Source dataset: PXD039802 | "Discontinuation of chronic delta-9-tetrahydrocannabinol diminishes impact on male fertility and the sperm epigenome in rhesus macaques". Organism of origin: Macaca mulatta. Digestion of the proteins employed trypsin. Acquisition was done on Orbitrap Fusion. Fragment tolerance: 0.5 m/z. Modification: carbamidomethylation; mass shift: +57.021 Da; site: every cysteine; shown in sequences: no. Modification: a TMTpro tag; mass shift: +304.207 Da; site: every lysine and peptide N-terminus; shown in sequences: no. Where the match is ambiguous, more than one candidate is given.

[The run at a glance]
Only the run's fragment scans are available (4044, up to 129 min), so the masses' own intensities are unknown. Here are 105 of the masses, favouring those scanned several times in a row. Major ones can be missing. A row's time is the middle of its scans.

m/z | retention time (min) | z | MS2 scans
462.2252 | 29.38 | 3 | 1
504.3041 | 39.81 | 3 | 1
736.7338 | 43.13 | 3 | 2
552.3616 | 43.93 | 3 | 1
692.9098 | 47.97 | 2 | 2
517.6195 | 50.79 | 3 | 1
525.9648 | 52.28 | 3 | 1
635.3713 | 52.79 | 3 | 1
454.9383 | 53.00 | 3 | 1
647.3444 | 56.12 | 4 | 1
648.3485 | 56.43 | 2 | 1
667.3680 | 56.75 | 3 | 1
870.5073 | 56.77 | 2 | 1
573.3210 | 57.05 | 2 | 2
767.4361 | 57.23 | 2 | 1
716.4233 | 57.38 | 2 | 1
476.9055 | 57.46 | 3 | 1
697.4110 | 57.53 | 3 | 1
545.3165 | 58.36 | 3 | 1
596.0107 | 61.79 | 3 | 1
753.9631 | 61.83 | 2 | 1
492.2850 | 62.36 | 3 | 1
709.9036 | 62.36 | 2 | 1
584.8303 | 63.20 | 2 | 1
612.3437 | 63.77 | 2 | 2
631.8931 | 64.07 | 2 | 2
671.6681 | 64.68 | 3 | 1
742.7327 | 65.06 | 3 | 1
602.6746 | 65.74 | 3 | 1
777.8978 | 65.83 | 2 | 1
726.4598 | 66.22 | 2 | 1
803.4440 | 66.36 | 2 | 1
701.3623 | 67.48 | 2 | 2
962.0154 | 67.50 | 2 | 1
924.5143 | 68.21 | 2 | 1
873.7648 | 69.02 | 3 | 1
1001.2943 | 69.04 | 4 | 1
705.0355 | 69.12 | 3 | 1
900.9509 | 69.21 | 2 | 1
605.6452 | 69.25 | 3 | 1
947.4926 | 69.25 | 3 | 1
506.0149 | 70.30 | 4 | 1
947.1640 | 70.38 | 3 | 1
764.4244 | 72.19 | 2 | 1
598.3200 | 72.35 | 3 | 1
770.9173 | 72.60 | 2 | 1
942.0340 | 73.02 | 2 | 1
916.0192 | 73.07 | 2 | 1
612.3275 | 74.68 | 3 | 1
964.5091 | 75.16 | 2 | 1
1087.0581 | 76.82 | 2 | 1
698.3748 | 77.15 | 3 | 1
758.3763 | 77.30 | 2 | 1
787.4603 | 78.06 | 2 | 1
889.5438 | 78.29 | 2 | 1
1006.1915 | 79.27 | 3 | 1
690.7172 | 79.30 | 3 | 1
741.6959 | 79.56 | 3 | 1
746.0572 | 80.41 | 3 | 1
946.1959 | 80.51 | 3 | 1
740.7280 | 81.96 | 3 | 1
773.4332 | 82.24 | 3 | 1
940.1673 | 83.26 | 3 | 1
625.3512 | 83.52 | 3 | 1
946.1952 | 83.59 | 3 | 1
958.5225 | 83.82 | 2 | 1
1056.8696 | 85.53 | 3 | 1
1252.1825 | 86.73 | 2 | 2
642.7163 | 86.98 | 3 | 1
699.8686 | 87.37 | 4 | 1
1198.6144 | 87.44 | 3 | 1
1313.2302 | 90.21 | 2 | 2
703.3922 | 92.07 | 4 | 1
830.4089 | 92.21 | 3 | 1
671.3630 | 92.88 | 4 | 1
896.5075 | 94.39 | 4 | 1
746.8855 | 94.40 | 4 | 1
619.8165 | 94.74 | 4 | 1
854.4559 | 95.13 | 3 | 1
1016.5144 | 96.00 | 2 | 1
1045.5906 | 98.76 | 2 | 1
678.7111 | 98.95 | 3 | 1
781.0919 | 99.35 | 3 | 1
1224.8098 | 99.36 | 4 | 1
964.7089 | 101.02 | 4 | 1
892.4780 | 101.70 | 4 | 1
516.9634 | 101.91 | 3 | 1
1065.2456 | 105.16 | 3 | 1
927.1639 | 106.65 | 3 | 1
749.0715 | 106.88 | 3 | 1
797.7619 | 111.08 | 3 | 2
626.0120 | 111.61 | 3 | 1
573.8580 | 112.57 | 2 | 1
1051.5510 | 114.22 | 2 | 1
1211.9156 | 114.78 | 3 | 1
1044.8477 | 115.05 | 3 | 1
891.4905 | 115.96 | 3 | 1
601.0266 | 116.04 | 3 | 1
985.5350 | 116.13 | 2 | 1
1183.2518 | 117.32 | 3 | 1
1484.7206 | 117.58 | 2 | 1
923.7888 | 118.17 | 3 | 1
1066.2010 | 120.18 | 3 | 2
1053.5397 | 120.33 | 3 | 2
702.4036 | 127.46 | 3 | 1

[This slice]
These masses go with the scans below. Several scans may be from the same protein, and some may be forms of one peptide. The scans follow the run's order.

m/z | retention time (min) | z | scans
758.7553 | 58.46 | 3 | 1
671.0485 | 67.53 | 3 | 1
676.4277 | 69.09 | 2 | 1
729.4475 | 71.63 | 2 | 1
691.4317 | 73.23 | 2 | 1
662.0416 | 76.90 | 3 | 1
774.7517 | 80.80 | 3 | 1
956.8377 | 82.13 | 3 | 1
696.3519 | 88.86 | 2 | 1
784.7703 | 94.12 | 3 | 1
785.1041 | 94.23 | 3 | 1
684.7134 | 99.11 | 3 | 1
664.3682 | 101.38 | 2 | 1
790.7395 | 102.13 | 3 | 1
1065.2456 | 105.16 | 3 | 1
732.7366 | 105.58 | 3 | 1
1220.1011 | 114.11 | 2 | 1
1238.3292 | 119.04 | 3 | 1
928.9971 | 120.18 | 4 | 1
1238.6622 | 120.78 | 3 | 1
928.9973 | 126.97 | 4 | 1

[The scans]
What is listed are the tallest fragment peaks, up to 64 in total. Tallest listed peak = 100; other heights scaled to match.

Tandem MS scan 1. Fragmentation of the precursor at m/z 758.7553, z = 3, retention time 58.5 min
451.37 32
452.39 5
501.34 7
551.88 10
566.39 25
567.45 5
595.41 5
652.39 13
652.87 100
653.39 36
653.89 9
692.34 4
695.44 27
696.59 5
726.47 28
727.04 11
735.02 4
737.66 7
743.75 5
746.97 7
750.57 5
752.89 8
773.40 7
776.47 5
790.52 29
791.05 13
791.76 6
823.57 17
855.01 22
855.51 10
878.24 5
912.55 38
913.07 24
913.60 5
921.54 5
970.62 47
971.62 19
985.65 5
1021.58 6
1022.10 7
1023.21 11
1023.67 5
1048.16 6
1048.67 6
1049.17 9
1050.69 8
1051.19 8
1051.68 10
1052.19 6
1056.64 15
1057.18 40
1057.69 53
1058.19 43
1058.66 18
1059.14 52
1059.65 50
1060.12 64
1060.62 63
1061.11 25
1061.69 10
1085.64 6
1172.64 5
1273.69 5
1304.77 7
Possible peptides:
  KYTTSDFQEDK 99%
Source protein: VWFA domain-containing protein (LOC715292, F6Q2F7)
Fragment annotation: y1 (451.37) | y2 (566.39) | y3 (695.44) | y4 (823.57) | y5 (970.62) | y7 (1172.64) | y8 (1273.69) | b1 (737.66) | b3^2 (501.34) | b4^2 (551.88) | b5^2 (595.41) | b6 (1304.77) | b6^2 (652.87) | b7^2 (726.47) | b8^2 (790.52) | b9^2 (855.01) | b10^2 (912.55) | y1 13C (452.39) | y2 13C (567.45) | y3 13C (696.59) | y5 13C (971.62)

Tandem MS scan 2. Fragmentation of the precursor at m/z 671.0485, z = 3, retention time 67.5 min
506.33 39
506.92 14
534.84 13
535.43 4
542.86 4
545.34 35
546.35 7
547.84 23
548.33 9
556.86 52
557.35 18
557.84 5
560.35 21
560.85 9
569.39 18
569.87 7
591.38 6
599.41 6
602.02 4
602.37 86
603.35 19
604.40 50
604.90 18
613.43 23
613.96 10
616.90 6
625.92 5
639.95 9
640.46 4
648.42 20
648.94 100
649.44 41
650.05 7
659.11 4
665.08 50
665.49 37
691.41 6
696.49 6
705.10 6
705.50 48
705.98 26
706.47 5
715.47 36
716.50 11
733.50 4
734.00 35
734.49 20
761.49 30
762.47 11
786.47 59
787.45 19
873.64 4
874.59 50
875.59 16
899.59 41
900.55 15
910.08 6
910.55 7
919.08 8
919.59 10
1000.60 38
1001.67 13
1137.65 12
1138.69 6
Possible peptides:
  QSGAIIHTIALGPSADR 99%
Source protein: VWFA domain-containing protein (LOC715292, F6Q2F7)
Fragment annotation: y5 (545.34) | y6 (602.37) | y7 (715.47) | y8 (786.47) | y9 (899.59) | y10 (1000.60) | y11 (1137.65) | y11^2 (569.39) | y12^2 (625.92) | b4 (648.42) | b5 (761.49) | b6 (874.59) | b7^2 (506.33) | b8^2 (556.86) | b9^2 (613.43) | b10^2 (648.94) | b11^2 (705.50) | b12^2 (734.00) | b16^2 (919.08) | y12-H2O^2 (616.90) | b8-H2O^2 (547.84) | b10-H2O^2 (639.95) | b11-H2O^2 (696.49) | b16-H2O^2 (910.08) | b3-NH3 or y11-H2O^2 (560.35) | p-H2O^3 (665.08) | y5 13C (546.35) | y6 13C (603.35) | y7 13C (716.50) | b5 13C (762.47) | y8 13C (787.45) | b6 13C (875.59) | y9 13C (900.55) | y10 13C (1001.67) | y11 13C (1138.69)

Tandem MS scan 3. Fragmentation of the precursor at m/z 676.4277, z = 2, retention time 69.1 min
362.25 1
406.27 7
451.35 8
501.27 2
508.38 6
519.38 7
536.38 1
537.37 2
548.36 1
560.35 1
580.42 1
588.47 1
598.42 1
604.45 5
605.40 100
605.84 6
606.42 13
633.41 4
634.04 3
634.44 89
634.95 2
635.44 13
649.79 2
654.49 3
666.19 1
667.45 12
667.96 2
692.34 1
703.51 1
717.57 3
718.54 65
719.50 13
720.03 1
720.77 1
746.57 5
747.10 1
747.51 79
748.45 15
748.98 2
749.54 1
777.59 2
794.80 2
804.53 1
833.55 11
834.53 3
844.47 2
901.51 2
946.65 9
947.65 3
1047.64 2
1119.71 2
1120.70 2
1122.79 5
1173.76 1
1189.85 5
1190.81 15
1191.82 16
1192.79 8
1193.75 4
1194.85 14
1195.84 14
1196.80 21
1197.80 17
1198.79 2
Possible peptides:
  TLDIPGK 99%
Source protein: VWFA domain-containing protein (LOC715292, F6Q2F7)
Fragment annotation: y1 (451.35) | y2 (508.38) | y3 (605.40) | y4 (718.54) | y5 (833.55) | y6 (946.65) | b1 (406.27) | b2 (519.38) | b3 (634.44) | b4 (747.51) | b5 (844.47) | b6 (901.51) | p-H2O^2 (667.45) | y4 13C (719.50) | b4 13C (748.45) | y5 13C (834.53) | y6 13C (947.65)

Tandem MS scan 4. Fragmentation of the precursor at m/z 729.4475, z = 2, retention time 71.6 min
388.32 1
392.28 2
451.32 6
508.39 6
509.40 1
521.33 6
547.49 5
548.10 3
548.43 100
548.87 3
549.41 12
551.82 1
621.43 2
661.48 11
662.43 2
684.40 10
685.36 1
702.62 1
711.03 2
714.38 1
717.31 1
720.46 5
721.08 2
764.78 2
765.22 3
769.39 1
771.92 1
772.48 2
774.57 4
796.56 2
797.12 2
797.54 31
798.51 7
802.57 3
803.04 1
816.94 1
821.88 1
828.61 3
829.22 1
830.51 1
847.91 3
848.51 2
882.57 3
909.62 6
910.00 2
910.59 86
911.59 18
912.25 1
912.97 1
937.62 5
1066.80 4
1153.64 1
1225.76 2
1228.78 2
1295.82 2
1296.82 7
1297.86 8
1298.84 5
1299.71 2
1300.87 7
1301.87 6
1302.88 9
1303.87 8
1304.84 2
Possible peptides:
  SEYLIPK 99%
Source protein: VWFA domain-containing protein (LOC715292, F6Q2F7)
Fragment annotation: y1 (451.32) | y2 (548.43) | y3 (661.48) | y4 (774.57) | y5 (937.62) | y6 (1066.80) | b1 (392.28) | b2 (521.33) | b3 (684.40) | b4 (797.54) | b5 (910.59) | a5 (882.57) | p-H2O^2 (720.46) | y3 13C (662.43) | b3 13C (685.36) | b4 13C (798.51) | b5 13C (911.59)

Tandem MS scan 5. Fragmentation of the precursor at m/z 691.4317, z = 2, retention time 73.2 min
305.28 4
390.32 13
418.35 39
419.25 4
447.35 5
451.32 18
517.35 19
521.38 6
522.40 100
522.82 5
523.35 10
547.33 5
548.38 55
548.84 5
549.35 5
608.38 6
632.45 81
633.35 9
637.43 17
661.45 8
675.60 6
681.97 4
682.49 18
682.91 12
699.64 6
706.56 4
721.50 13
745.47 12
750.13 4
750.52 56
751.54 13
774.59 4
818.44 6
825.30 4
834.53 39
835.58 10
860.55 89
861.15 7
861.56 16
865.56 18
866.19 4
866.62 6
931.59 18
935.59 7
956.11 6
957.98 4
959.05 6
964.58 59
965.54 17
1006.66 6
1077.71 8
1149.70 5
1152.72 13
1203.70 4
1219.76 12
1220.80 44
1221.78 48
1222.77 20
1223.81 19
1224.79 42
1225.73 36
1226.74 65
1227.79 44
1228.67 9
Possible peptides:
  IVDLDAK 99%
Source protein: VWFA domain-containing protein (LOC715292, F6Q2F7)
Fragment annotation: y1 (451.32) | y2 (522.40) | y3 (637.43) | y4 (750.52) | y5 (865.56) | y6 (964.58) | b1 (418.35) | b2 (517.35) | b3 (632.45) | b4 (745.47) | b5 (860.55) | b6 (931.59) | a1 (390.32) | p-H2O^2 (682.49) | b1 13C (419.25) | b3 13C (633.35) | y4 13C (751.54) | y6 13C (965.54)

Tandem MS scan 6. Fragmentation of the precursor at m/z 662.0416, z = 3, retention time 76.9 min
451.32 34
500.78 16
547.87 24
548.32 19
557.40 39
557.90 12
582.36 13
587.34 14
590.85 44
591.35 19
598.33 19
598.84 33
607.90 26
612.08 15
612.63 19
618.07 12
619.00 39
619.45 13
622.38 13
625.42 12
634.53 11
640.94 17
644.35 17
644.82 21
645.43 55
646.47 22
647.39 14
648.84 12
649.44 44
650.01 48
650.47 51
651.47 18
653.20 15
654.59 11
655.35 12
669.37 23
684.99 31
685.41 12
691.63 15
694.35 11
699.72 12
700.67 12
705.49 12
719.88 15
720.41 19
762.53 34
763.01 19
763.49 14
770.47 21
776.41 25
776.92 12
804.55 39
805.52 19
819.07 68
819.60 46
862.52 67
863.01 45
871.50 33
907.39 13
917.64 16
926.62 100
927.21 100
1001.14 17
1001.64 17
Possible peptides:
  SPTTLPVITTAHISQN 99%
Source protein: VWFA domain-containing protein (LOC715292, F6Q2F7)
Fragment annotation: y5 (598.33) | y6 (669.37) | y7 (770.47) | y8 (871.50) | y11^2 (590.85) | b5 (804.55) | b8^2 (557.40) | b9^2 (607.90) | b12^2 (762.53) | b13^2 (819.07) | b14^2 (862.52) | b15^2 (926.62) | b11-H2O^2 (684.99) | b5 13C (805.52)

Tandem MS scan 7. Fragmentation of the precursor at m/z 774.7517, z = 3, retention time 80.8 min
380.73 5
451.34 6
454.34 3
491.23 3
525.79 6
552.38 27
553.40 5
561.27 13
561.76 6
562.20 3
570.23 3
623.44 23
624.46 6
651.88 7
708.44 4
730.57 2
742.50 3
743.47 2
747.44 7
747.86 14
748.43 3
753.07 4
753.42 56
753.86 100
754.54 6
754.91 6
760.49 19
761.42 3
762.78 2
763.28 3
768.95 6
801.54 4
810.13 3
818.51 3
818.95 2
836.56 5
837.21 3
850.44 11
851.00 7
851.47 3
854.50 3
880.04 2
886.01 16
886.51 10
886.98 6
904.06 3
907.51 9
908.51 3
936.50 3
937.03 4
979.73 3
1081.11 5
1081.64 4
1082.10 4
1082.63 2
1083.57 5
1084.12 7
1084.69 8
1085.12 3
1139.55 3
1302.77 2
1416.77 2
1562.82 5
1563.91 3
Possible peptides:
  EM(ox)VTEASAYLFHATK 99%
Source protein: VWFA domain-containing protein (LOC715292, F6Q2F7)
Fragment annotation: y1 (451.34) | y2 (552.38) | y3 (623.44) | y4 (760.49) | y4^2 (380.73) | y5 (907.51) | y5^2 (454.34) | b8 (1139.55) | b9 (1302.77) | b9^2 (651.88) | b10^2 (708.44) | b11 (1562.82) | b12^2 (850.44) | b13^2 (886.01) | y4-H2O (742.50) | b7-H2O^2 (525.79) | b8-H2O^2 (561.27) | a4 (753.42) | y3 13C (624.46) | y4 13C (761.42) | y5 13C (908.51) | b11 13C (1563.91)

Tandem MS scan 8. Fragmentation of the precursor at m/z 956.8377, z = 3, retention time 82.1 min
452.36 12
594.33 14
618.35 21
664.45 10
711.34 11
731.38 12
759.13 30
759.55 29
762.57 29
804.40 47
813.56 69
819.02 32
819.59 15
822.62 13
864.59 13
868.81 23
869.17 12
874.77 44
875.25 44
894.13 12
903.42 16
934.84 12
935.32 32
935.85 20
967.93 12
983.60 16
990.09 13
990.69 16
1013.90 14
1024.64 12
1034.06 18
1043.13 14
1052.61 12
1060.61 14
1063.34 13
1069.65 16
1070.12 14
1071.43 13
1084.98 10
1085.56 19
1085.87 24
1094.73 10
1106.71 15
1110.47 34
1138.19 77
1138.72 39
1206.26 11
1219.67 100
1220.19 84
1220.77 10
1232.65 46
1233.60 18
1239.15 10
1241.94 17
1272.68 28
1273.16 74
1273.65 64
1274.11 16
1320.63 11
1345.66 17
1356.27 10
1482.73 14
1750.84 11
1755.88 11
Relative to scan 6, this peptide measures about 884.39 Da heavier. Shared peaks include that scan's b5, b12^2 and b13^2. Moved by the same mass: scan 6's y5 to 1482.73 (y13 here), y8 to 1755.88 (y16 here).
Possible peptides:
  SPTTLPVITTAHISQNTAHYPSPM 99%
Source protein: VWFA domain-containing protein (LOC715292, F6Q2F7)
Fragment annotation: y5 (594.33) | y6 (731.38) | y8 (903.42) | y8^2 (452.36) | y11 (1232.65) | y12 (1345.66) | y13 (1482.73) | y16 (1755.88) | y17^2 (935.32) | y23^2 (1239.15) | b5 (804.40) | b12^2 (762.57) | b13^2 (819.02) | b16^2 (983.60) | b17^2 (1034.06) | b18^2 (1069.65) | b19^2 (1138.19) | b20^2 (1219.67) | b20^3 (813.56) | b22^3 (875.25) | y12-H2O^2 (664.45) | b18-H2O^2 (1060.61) | y11 13C (1233.60)

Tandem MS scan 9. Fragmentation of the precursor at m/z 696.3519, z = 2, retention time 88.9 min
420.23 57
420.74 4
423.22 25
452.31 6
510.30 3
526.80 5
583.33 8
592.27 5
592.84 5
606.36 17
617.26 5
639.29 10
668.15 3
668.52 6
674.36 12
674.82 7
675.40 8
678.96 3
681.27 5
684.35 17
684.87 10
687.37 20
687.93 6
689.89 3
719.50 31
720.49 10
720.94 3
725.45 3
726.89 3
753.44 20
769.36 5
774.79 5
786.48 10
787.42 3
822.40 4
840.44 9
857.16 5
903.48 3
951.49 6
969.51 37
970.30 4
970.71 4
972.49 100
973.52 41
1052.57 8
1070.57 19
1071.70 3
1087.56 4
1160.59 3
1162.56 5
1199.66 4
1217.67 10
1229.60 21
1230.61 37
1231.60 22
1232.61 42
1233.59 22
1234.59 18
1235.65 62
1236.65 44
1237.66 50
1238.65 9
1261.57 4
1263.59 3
Possible peptides:
  DWFSETFR 99%
Source protein: Apolipoprotein C-I, basic form (APOC1B, H9FNA4) (or a close relative)
Fragment annotation: y3 (423.22) | y5 (639.29) | y6 (786.48) | y7 (972.49) | b1 (420.23) | b2 (606.36) | b3 (753.44) | b4 (840.44) | b5 (969.51) | b6 (1070.57) | b7 (1217.67) | y6-NH3 (769.36) | b4-H2O (822.40) | b5-H2O (951.49) | b6-H2O (1052.57) | b7-H2O (1199.66) | a3 (725.45) | p-H2O^2 (687.37) | y6 13C (787.42) | y7 13C (973.52) | b6 13C (1071.70)

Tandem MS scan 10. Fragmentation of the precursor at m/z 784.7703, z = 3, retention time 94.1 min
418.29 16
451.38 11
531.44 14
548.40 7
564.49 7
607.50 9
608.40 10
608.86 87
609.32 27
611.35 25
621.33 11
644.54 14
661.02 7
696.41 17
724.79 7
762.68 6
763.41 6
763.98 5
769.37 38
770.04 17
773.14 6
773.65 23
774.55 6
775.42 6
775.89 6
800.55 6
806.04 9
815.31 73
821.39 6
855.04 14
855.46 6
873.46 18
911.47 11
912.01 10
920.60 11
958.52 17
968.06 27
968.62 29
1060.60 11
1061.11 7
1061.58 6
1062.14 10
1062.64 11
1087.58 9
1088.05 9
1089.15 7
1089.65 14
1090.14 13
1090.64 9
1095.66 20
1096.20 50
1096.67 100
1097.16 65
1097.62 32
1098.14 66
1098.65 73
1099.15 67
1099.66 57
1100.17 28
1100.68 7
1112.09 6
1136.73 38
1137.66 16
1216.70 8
Possible peptides:
  LLLEFTDTSYEEKR 99%
Source protein: glutathione transferase (GSTM3, A0A5F8ATQ8)
Fragment annotation: y2 (607.50) | y7 (1216.70) | y7^2 (608.86) | y11^2 (855.04) | y12^2 (911.47) | y13^2 (968.06) | b1 (418.29) | b2 (531.44) | b3 (644.54) | b4 (773.65) | b5 (920.60) | b7 (1136.73) | b12^2 (873.46) | b13^2 (1089.65) | b4 13C (774.55) | b7 13C (1137.66)

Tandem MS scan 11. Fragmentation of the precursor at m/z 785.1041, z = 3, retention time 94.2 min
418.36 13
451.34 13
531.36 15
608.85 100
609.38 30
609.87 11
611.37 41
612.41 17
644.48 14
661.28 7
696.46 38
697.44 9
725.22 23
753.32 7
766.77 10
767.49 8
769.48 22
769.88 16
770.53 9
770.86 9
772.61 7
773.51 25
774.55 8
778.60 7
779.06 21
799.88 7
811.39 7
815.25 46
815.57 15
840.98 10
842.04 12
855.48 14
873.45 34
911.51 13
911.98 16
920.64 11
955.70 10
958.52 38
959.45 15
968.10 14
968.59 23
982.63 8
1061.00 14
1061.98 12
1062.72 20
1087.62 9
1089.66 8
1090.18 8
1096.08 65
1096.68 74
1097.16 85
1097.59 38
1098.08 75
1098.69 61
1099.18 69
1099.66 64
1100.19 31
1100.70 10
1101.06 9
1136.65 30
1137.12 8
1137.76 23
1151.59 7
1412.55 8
Possible peptides:
  LLLEFTDTSYEEKR picked at isotope +1 85%
  LLLEFTDTSYEEKR(cit) 5%
The extra dalton could be deamidation or an isotope peak.
Source protein: glutathione transferase (GSTM3, A0A5F8ATQ8)
Fragment annotation under the best match: y7^2 (608.85) | y12^2 (911.51) | y13^2 (968.10) | b1 (418.36) | b2 (531.36) | b3 (644.48) | b4 (773.51) | b5 (920.64) | b7 (1136.65) | b12^2 (873.45) | b13^2 (1089.66) | b11-H2O^2 (799.88) | p-H2O^3 (779.06) | b4 13C (774.55)

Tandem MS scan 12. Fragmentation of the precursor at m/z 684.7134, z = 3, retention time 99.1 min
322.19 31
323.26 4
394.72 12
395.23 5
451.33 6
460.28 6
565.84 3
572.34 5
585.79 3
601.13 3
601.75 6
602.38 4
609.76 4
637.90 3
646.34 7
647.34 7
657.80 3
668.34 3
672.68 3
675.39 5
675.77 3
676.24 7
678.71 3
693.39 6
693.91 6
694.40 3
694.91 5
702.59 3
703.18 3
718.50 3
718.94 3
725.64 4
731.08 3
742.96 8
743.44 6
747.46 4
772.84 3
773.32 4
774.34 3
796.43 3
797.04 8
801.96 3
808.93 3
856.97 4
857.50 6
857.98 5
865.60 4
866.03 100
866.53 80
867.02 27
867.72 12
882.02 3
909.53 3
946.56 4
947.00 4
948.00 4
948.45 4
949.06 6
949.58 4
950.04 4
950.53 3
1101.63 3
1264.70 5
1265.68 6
Possible peptides:
  IRVDIIENQVMDFR 99%
Source protein: glutathione transferase (GSTM3, A0A5F8ATQ8)
Fragment annotation: y2 (322.19) | y7 (909.53) | y10 (1264.70) | b4^2 (394.72) | b9^2 (693.39) | b10^2 (742.96) | b12^2 (866.03)

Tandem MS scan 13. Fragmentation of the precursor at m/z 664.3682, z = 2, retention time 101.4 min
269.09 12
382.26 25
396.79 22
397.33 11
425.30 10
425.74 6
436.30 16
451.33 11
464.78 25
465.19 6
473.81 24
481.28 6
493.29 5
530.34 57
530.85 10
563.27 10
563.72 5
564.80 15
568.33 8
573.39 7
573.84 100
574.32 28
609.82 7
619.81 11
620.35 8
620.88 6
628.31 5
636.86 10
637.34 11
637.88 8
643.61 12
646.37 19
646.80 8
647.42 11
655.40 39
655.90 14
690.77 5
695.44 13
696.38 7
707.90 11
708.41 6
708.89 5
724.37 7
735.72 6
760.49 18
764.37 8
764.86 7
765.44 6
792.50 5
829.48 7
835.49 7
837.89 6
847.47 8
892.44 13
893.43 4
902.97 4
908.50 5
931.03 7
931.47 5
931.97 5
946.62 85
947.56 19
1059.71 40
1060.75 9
Possible peptides:
  MGPGLSVLSY 99%
Source protein: CD177 molecule (CD177, F7H098)
Fragment annotation: y2 (269.09) | y3 (382.26) | y4 (481.28) | y5 (568.33) | y8 (835.49) | y9 (892.44) | b1 (436.30) | b2 (493.29) | b4 (647.42) | b5 (760.49) | b6 (847.47) | b7 (946.62) | b8 (1059.71) | b3-NH3 (573.39) | b6-H2O (829.48) | p-H2O^2 (655.40) | y9 13C (893.43) | b7 13C (947.56) | b8 13C (1060.75)

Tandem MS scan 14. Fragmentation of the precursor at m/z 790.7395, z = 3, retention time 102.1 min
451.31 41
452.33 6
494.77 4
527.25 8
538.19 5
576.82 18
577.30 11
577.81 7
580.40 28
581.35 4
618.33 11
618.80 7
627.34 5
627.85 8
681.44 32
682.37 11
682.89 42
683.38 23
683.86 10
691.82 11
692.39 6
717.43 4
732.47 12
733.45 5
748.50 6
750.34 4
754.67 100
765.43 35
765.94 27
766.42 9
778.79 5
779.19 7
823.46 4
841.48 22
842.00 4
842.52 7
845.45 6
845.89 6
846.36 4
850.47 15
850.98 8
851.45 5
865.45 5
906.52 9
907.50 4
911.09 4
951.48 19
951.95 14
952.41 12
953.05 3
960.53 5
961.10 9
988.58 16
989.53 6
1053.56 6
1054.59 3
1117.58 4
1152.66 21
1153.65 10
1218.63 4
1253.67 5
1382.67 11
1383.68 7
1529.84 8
Possible peptides:
  MQNLDFVTEFCTEK 99%
Source protein: VWFA domain-containing protein (LOC715292, F6Q2F7)
Fragment annotation: y1 (451.31) | y2 (580.40) | y3 (681.44) | y4 (841.48) | y5 (988.58) | y5^2 (494.77) | y6 (1117.58) | y7 (1218.63) | b5 (906.52) | b6 (1053.56) | b7 (1152.66) | b7^2 (576.82) | b8 (1253.67) | b8^2 (627.34) | b9 (1382.67) | b9^2 (691.82) | b10 (1529.84) | b10^2 (765.43) | b11^2 (845.45) | b13^2 (960.53) | y4-H2O (823.46) | b8-H2O^2 (618.33) | b9-H2O^2 (682.89) | b13-H2O^2 (951.48) | y1 13C (452.33) | y2 13C (581.35) | y3 13C (682.37) | b5 13C (907.50) | y5 13C (989.53) | b6 13C (1054.59) | b7 13C (1153.65) | b9 13C (1383.68)

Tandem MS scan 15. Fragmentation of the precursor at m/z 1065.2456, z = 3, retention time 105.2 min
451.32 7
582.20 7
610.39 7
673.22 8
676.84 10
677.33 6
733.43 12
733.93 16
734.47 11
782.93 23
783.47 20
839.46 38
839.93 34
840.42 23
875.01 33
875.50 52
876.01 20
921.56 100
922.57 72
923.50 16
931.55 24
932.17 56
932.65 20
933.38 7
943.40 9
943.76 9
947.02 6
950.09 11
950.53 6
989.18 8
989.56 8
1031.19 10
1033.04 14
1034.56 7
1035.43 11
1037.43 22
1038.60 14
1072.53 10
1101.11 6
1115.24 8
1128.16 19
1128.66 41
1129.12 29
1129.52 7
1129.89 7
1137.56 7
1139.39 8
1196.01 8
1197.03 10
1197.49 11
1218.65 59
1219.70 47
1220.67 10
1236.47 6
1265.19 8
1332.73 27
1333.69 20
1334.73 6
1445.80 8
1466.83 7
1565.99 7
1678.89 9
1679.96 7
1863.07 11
Possible peptides:
  VTLNNNGYDGIVIAINPSIPEDEK 90%
Source protein: VWFA domain-containing protein (LOC715292, F6Q2F7)
Fragment annotation: y1 (451.32) | y6 (1034.56) | y8 (1218.65) | y9 (1332.73) | y10 (1445.80) | y15^2 (950.09) | b10^2 (676.84) | b11^2 (733.43) | b12^2 (782.93) | b13^2 (839.46) | b14^2 (875.01) | b15^2 (931.55) | b17^2 (1037.43) | b19^2 (1137.56) | y3-H2O (677.33) | b6-NH3 (943.40) | b19-H2O^2 (1128.16) | a7 (989.56) | y5 or y14^2 (921.56) | y8 13C (1219.70) | y9 13C (1333.69)

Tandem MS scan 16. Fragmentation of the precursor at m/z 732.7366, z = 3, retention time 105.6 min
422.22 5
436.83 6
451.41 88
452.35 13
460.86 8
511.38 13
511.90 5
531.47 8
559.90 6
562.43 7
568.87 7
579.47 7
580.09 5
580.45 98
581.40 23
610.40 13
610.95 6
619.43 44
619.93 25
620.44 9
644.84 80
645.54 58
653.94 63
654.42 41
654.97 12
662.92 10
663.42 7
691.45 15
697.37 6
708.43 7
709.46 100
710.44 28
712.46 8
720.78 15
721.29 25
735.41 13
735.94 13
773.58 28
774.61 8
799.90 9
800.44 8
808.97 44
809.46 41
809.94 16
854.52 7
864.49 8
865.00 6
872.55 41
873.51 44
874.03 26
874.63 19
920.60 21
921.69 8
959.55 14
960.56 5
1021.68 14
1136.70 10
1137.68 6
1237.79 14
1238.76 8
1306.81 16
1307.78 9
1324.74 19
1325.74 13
Against scan 10, the neutral mass is about 156.10 Da lighter. Shared peaks include that scan's b2, b4, b5, b7 and b12^2. Moved by the same mass: that scan's y2 to 451.41 (y1 here).
Possible peptides:
  LLLEFTDTSYEEK 99%
Source protein: glutathione transferase (GSTM3, A0A5F8ATQ8)
Fragment annotation: y1 (451.41) | y2 (580.45) | y3 (709.46) | y4 (872.55) | y4^2 (436.83) | y5 (959.55) | y9^2 (712.46) | b2 (531.47) | b4 (773.58) | b5 (920.60) | b5^2 (460.86) | b6 (1021.68) | b6^2 (511.38) | b7 (1136.70) | b7^2 (568.87) | b8 (1237.79) | b8^2 (619.43) | b9 (1324.74) | b9^2 (662.92) | b11^2 (808.97) | b12^2 (873.51) | y2-H2O (562.43) | y3-H2O (691.45) | y4-H2O (854.52) | y7-H2O^2 (579.47) | b7-H2O^2 (559.90) | b8-H2O^2 (610.40) | b9-H2O (1306.81) | b9-H2O^2 (653.94) | b12-H2O^2 (864.49) | y1 13C (452.35) | y2 13C (581.40) | y3 13C (710.44) | b4 13C (774.61) | b5 13C (921.69) | y5 13C (960.56) | b7 13C (1137.68) | b8 13C (1238.76) | b9-H2O 13C (1307.78) | b9 13C (1325.74)

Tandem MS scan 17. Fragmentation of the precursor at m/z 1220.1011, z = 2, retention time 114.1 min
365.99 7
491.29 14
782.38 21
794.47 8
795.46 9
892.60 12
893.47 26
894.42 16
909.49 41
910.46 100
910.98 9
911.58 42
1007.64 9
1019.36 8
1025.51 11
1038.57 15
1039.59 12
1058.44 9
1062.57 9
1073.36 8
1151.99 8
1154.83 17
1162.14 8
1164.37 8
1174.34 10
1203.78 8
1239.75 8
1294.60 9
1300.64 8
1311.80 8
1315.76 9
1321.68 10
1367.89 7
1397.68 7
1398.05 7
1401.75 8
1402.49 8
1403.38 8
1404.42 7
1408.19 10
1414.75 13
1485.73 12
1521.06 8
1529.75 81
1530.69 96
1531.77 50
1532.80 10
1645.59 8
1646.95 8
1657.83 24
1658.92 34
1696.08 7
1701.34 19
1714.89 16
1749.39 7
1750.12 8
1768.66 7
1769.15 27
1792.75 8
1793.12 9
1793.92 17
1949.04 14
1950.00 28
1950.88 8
Possible peptides:
  WGVFDEYNVDQPFYISR 99%
Source protein: VWFA domain-containing protein (LOC715292, F6Q2F7)
Fragment annotation: y6 (782.38) | y7 (910.46) | y8 (1025.51) | y11 (1401.75) | y12 (1530.69) | y14 (1792.75) | y16 (1949.04) | b1 (491.29) | b4 (794.47) | b5 (909.49) | b6 (1038.57) | b8 (1315.76) | b9 (1414.75) | b10 (1529.75) | b11 (1657.83) | y7-NH3 (893.47) | b9-NH3 (1397.68) | y7-NH3 13C (894.42) | b6 13C (1039.59) | y12 13C (1531.77)

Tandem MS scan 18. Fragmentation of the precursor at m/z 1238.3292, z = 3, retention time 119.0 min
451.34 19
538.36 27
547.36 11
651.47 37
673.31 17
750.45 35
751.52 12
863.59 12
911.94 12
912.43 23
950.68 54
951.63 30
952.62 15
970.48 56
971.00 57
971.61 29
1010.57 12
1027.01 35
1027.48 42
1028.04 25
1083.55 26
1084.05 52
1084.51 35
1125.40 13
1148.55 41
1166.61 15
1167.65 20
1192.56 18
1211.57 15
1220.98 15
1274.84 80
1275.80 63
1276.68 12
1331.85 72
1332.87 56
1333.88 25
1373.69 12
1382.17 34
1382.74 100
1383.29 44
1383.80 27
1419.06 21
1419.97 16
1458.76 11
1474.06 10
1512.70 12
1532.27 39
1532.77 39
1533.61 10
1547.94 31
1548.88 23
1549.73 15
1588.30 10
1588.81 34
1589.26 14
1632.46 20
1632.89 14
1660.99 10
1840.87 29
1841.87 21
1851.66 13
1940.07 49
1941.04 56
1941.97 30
Possible peptides:
  EISCDSGLGCQDTLVLIESGPQVSLVLSK 99%
Source protein: CD177 molecule (CD177, F7H098)
Fragment annotation: y1 (451.34) | y2 (538.36) | y3 (651.47) | y4 (750.45) | y5 (863.59) | y6 (950.68) | y9 (1274.84) | y10 (1331.85) | y11 (1419.06) | y12 (1547.94) | y13 (1660.99) | b2 (547.36) | b8 (1166.61) | b14 (1840.87) | b15 (1940.07) | b15^2 (970.48) | b16^2 (1027.48) | b17^2 (1083.55) | b23^2 (1382.17) | b26^2 (1532.27) | b27^2 (1588.81) | b14-H2O^2 (911.94) | b18^2 or b8-H2O (1148.55) | b20-H2O^2 or b20-NH3^2 (1211.57) | y4 13C (751.52) | y6 13C (951.63) | y9 13C (1275.80) | y11 13C (1419.97) | y12 13C (1548.88) | b14 13C (1841.87) | b15 13C (1941.04)

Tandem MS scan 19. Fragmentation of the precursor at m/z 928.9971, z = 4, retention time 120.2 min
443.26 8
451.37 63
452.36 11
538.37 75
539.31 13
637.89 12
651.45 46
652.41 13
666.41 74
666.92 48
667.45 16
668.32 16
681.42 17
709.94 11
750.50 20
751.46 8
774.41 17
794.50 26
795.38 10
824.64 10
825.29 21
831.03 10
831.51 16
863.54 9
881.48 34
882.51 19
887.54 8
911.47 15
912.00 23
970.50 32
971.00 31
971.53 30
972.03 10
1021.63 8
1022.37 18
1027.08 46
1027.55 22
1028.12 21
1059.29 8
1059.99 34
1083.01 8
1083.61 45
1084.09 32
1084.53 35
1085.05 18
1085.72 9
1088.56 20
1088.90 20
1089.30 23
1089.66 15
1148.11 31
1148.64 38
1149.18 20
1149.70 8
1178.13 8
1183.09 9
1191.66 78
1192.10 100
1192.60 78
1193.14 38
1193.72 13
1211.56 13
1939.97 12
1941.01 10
Same neutral mass as scan 18, in a different charge state. Shared peaks include scan 18's b15^2, b16^2, b17^2, y1, y2, y3, y4 and y5.
Possible peptides:
  EISCDSGLGCQDTLVLIESGPQVSLVLSK 90%
Source protein: CD177 molecule (CD177, F7H098)
Fragment annotation: y1 (451.37) | y2 (538.37) | y3 (651.45) | y4 (750.50) | y5 (863.54) | y9^2 (637.89) | y10^2 (666.41) | y11^2 (709.94) | y12^2 (774.41) | y13^2 (831.03) | y14^2 (887.54) | b4 (794.50) | b15 (1939.97) | b15^2 (970.50) | b16^2 (1027.08) | b17^2 (1083.61) | b18^2 (1148.11) | b19^2 (1191.66) | b14-H2O^2 (912.00) | y1 13C (452.36) | y2 13C (539.31) | y3 13C (652.41) | y4 13C (751.46) | b4 13C (795.38) | b15 13C (1941.01)

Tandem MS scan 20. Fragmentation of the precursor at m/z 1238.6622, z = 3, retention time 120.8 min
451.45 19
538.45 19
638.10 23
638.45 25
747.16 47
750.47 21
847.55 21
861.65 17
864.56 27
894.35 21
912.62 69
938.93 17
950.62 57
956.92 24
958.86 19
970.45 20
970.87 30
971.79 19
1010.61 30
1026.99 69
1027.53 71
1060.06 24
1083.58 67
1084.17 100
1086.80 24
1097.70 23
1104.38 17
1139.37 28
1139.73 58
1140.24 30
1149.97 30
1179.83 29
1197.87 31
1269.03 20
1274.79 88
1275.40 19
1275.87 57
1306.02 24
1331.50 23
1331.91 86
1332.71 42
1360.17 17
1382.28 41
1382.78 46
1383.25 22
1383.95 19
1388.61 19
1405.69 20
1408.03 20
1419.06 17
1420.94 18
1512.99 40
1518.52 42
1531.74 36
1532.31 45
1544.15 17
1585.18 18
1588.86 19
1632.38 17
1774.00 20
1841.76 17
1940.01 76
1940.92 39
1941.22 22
Possible peptides:
  EISCDSGLGCQDTLVLIESGPQVSLVLSK picked at isotope +1 70%
  EISCDSGLGCQ(deam)DTLVLIESGPQVSLVLSK 10%
  EISCDSGLGCQDTLVLIESGPQ(deam)VSLVLSK 5%
  none of these 15%
Source protein: CD177 molecule (CD177, F7H098)
Fragment annotation under the best match: y1 (451.45) | y2 (538.45) | y4 (750.47) | y6 (950.62) | y9 (1274.79) | y9^2 (638.10) | y10 (1331.91) | y11 (1419.06) | y14 (1774.00) | b13^2 (864.56) | b15 (1940.01) | b15^2 (970.87) | b16^2 (1026.99) | b17^2 (1083.58) | b21^2 (1269.03) | b23^2 (1382.28) | b26^2 (1531.74) | b18-H2O^2 (1139.37) | b15 13C (1940.92)

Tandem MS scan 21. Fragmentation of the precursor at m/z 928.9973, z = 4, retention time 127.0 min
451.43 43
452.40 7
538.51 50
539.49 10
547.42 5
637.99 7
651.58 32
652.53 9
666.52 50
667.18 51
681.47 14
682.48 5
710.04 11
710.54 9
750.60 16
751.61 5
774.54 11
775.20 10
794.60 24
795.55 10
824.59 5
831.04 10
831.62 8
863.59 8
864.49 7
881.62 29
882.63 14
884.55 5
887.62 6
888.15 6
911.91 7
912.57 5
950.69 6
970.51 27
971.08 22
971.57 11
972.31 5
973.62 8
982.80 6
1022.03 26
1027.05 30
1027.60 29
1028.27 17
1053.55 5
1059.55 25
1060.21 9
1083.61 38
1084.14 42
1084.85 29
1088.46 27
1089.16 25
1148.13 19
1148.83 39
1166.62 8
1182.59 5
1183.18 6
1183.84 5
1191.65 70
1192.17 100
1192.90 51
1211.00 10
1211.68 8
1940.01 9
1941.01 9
Same precursor as scan 19, but 7 min later. The peaks in common include scan 19's y4, y5, y9^2, y10^2, y11^2, y12^2, y13^2 and y14^2.
Possible peptides:
  EISCDSGLGCQDTLVLIESGPQVSLVLSK 99%
Source protein: CD177 molecule (CD177, F7H098)
Fragment annotation: y1 (451.43) | y2 (538.51) | y3 (651.58) | y4 (750.60) | y5 (863.59) | y6 (950.69) | y9^2 (637.99) | y10^2 (666.52) | y11^2 (710.04) | y12^2 (774.54) | y13^2 (831.04) | y14^2 (887.62) | b2 (547.42) | b4 (794.60) | b7 (1053.55) | b8 (1166.62) | b15 (1940.01) | b15^2 (970.51) | b16^2 (1027.05) | b17^2 (1083.61) | b18^2 (1148.13) | b19^2 (1191.65) | b14-H2O^2 (911.91) | a5 (881.62) | y1 13C (452.40) | y2 13C (539.49) | y3 13C (652.53) | y4 13C (751.61) | b4 13C (795.55) | b15 13C (1941.01)

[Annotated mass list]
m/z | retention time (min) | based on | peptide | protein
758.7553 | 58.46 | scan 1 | KYTTSDFQEDK | VWFA domain-containing protein (F6Q2F7)
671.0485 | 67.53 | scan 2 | QSGAIIHTIALGPSADR | VWFA domain-containing protein (F6Q2F7)
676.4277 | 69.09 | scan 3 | TLDIPGK | VWFA domain-containing protein (F6Q2F7)
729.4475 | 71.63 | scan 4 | SEYLIPK | VWFA domain-containing protein (F6Q2F7)
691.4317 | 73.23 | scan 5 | IVDLDAK | VWFA domain-containing protein (F6Q2F7)
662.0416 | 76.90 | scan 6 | SPTTLPVITTAHISQN | VWFA domain-containing protein (F6Q2F7)
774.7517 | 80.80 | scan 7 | EM(ox)VTEASAYLFHATK | VWFA domain-containing protein (F6Q2F7)
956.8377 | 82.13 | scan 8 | SPTTLPVITTAHISQNTAHYPSPM | VWFA domain-containing protein (F6Q2F7)
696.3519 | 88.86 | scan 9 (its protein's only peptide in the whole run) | DWFSETFR | APOC1B (or a close relative) (rests on one peptide)
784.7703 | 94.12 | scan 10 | LLLEFTDTSYEEKR | GSTM3
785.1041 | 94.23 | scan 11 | LLLEFTDTSYEEKR picked at isotope +1 | GSTM3
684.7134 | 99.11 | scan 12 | IRVDIIENQVMDFR | GSTM3
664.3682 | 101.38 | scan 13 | MGPGLSVLSY | CD177
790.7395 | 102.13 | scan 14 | MQNLDFVTEFCTEK | VWFA domain-containing protein (F6Q2F7)
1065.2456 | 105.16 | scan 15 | VTLNNNGYDGIVIAINPSIPEDEK | VWFA domain-containing protein (F6Q2F7)
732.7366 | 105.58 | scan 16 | LLLEFTDTSYEEK | GSTM3
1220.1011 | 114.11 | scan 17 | WGVFDEYNVDQPFYISR | VWFA domain-containing protein (F6Q2F7)
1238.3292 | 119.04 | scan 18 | EISCDSGLGCQDTLVLIESGPQVSLVLSK | CD177
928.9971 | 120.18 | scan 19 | EISCDSGLGCQDTLVLIESGPQVSLVLSK | CD177
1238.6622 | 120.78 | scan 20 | EISCDSGLGCQDTLVLIESGPQVSLVLSK picked at isotope +1 (modification uncertain) | CD177
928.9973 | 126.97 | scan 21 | EISCDSGLGCQDTLVLIESGPQVSLVLSK | CD177

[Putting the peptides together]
- Scans 1, 2, 3, 4, 5, 6, 7, 8, 14, 15 and 17: 11 peptides of VWFA domain-containing protein (LOC715292, F6Q2F7). These scans cover residues 65-88, 95-109, 129-135, 203-219, 282-295, 472-488, 536-542, 581-591, 634-657 and 804-810 of its 944 residues.
- Scans 10, 11, 12 and 16: 3 peptides of glutathione transferase (GSTM3, A0A5F8ATQ8). These scans cover residues 232-245 and 308-321 of its 434 residues.
- Scans 13, 18, 19, 20 and 21: 2 peptides of CD177 molecule (CD177, F7H098). These scans cover residues 115-124 and 259-287 of its 424 residues.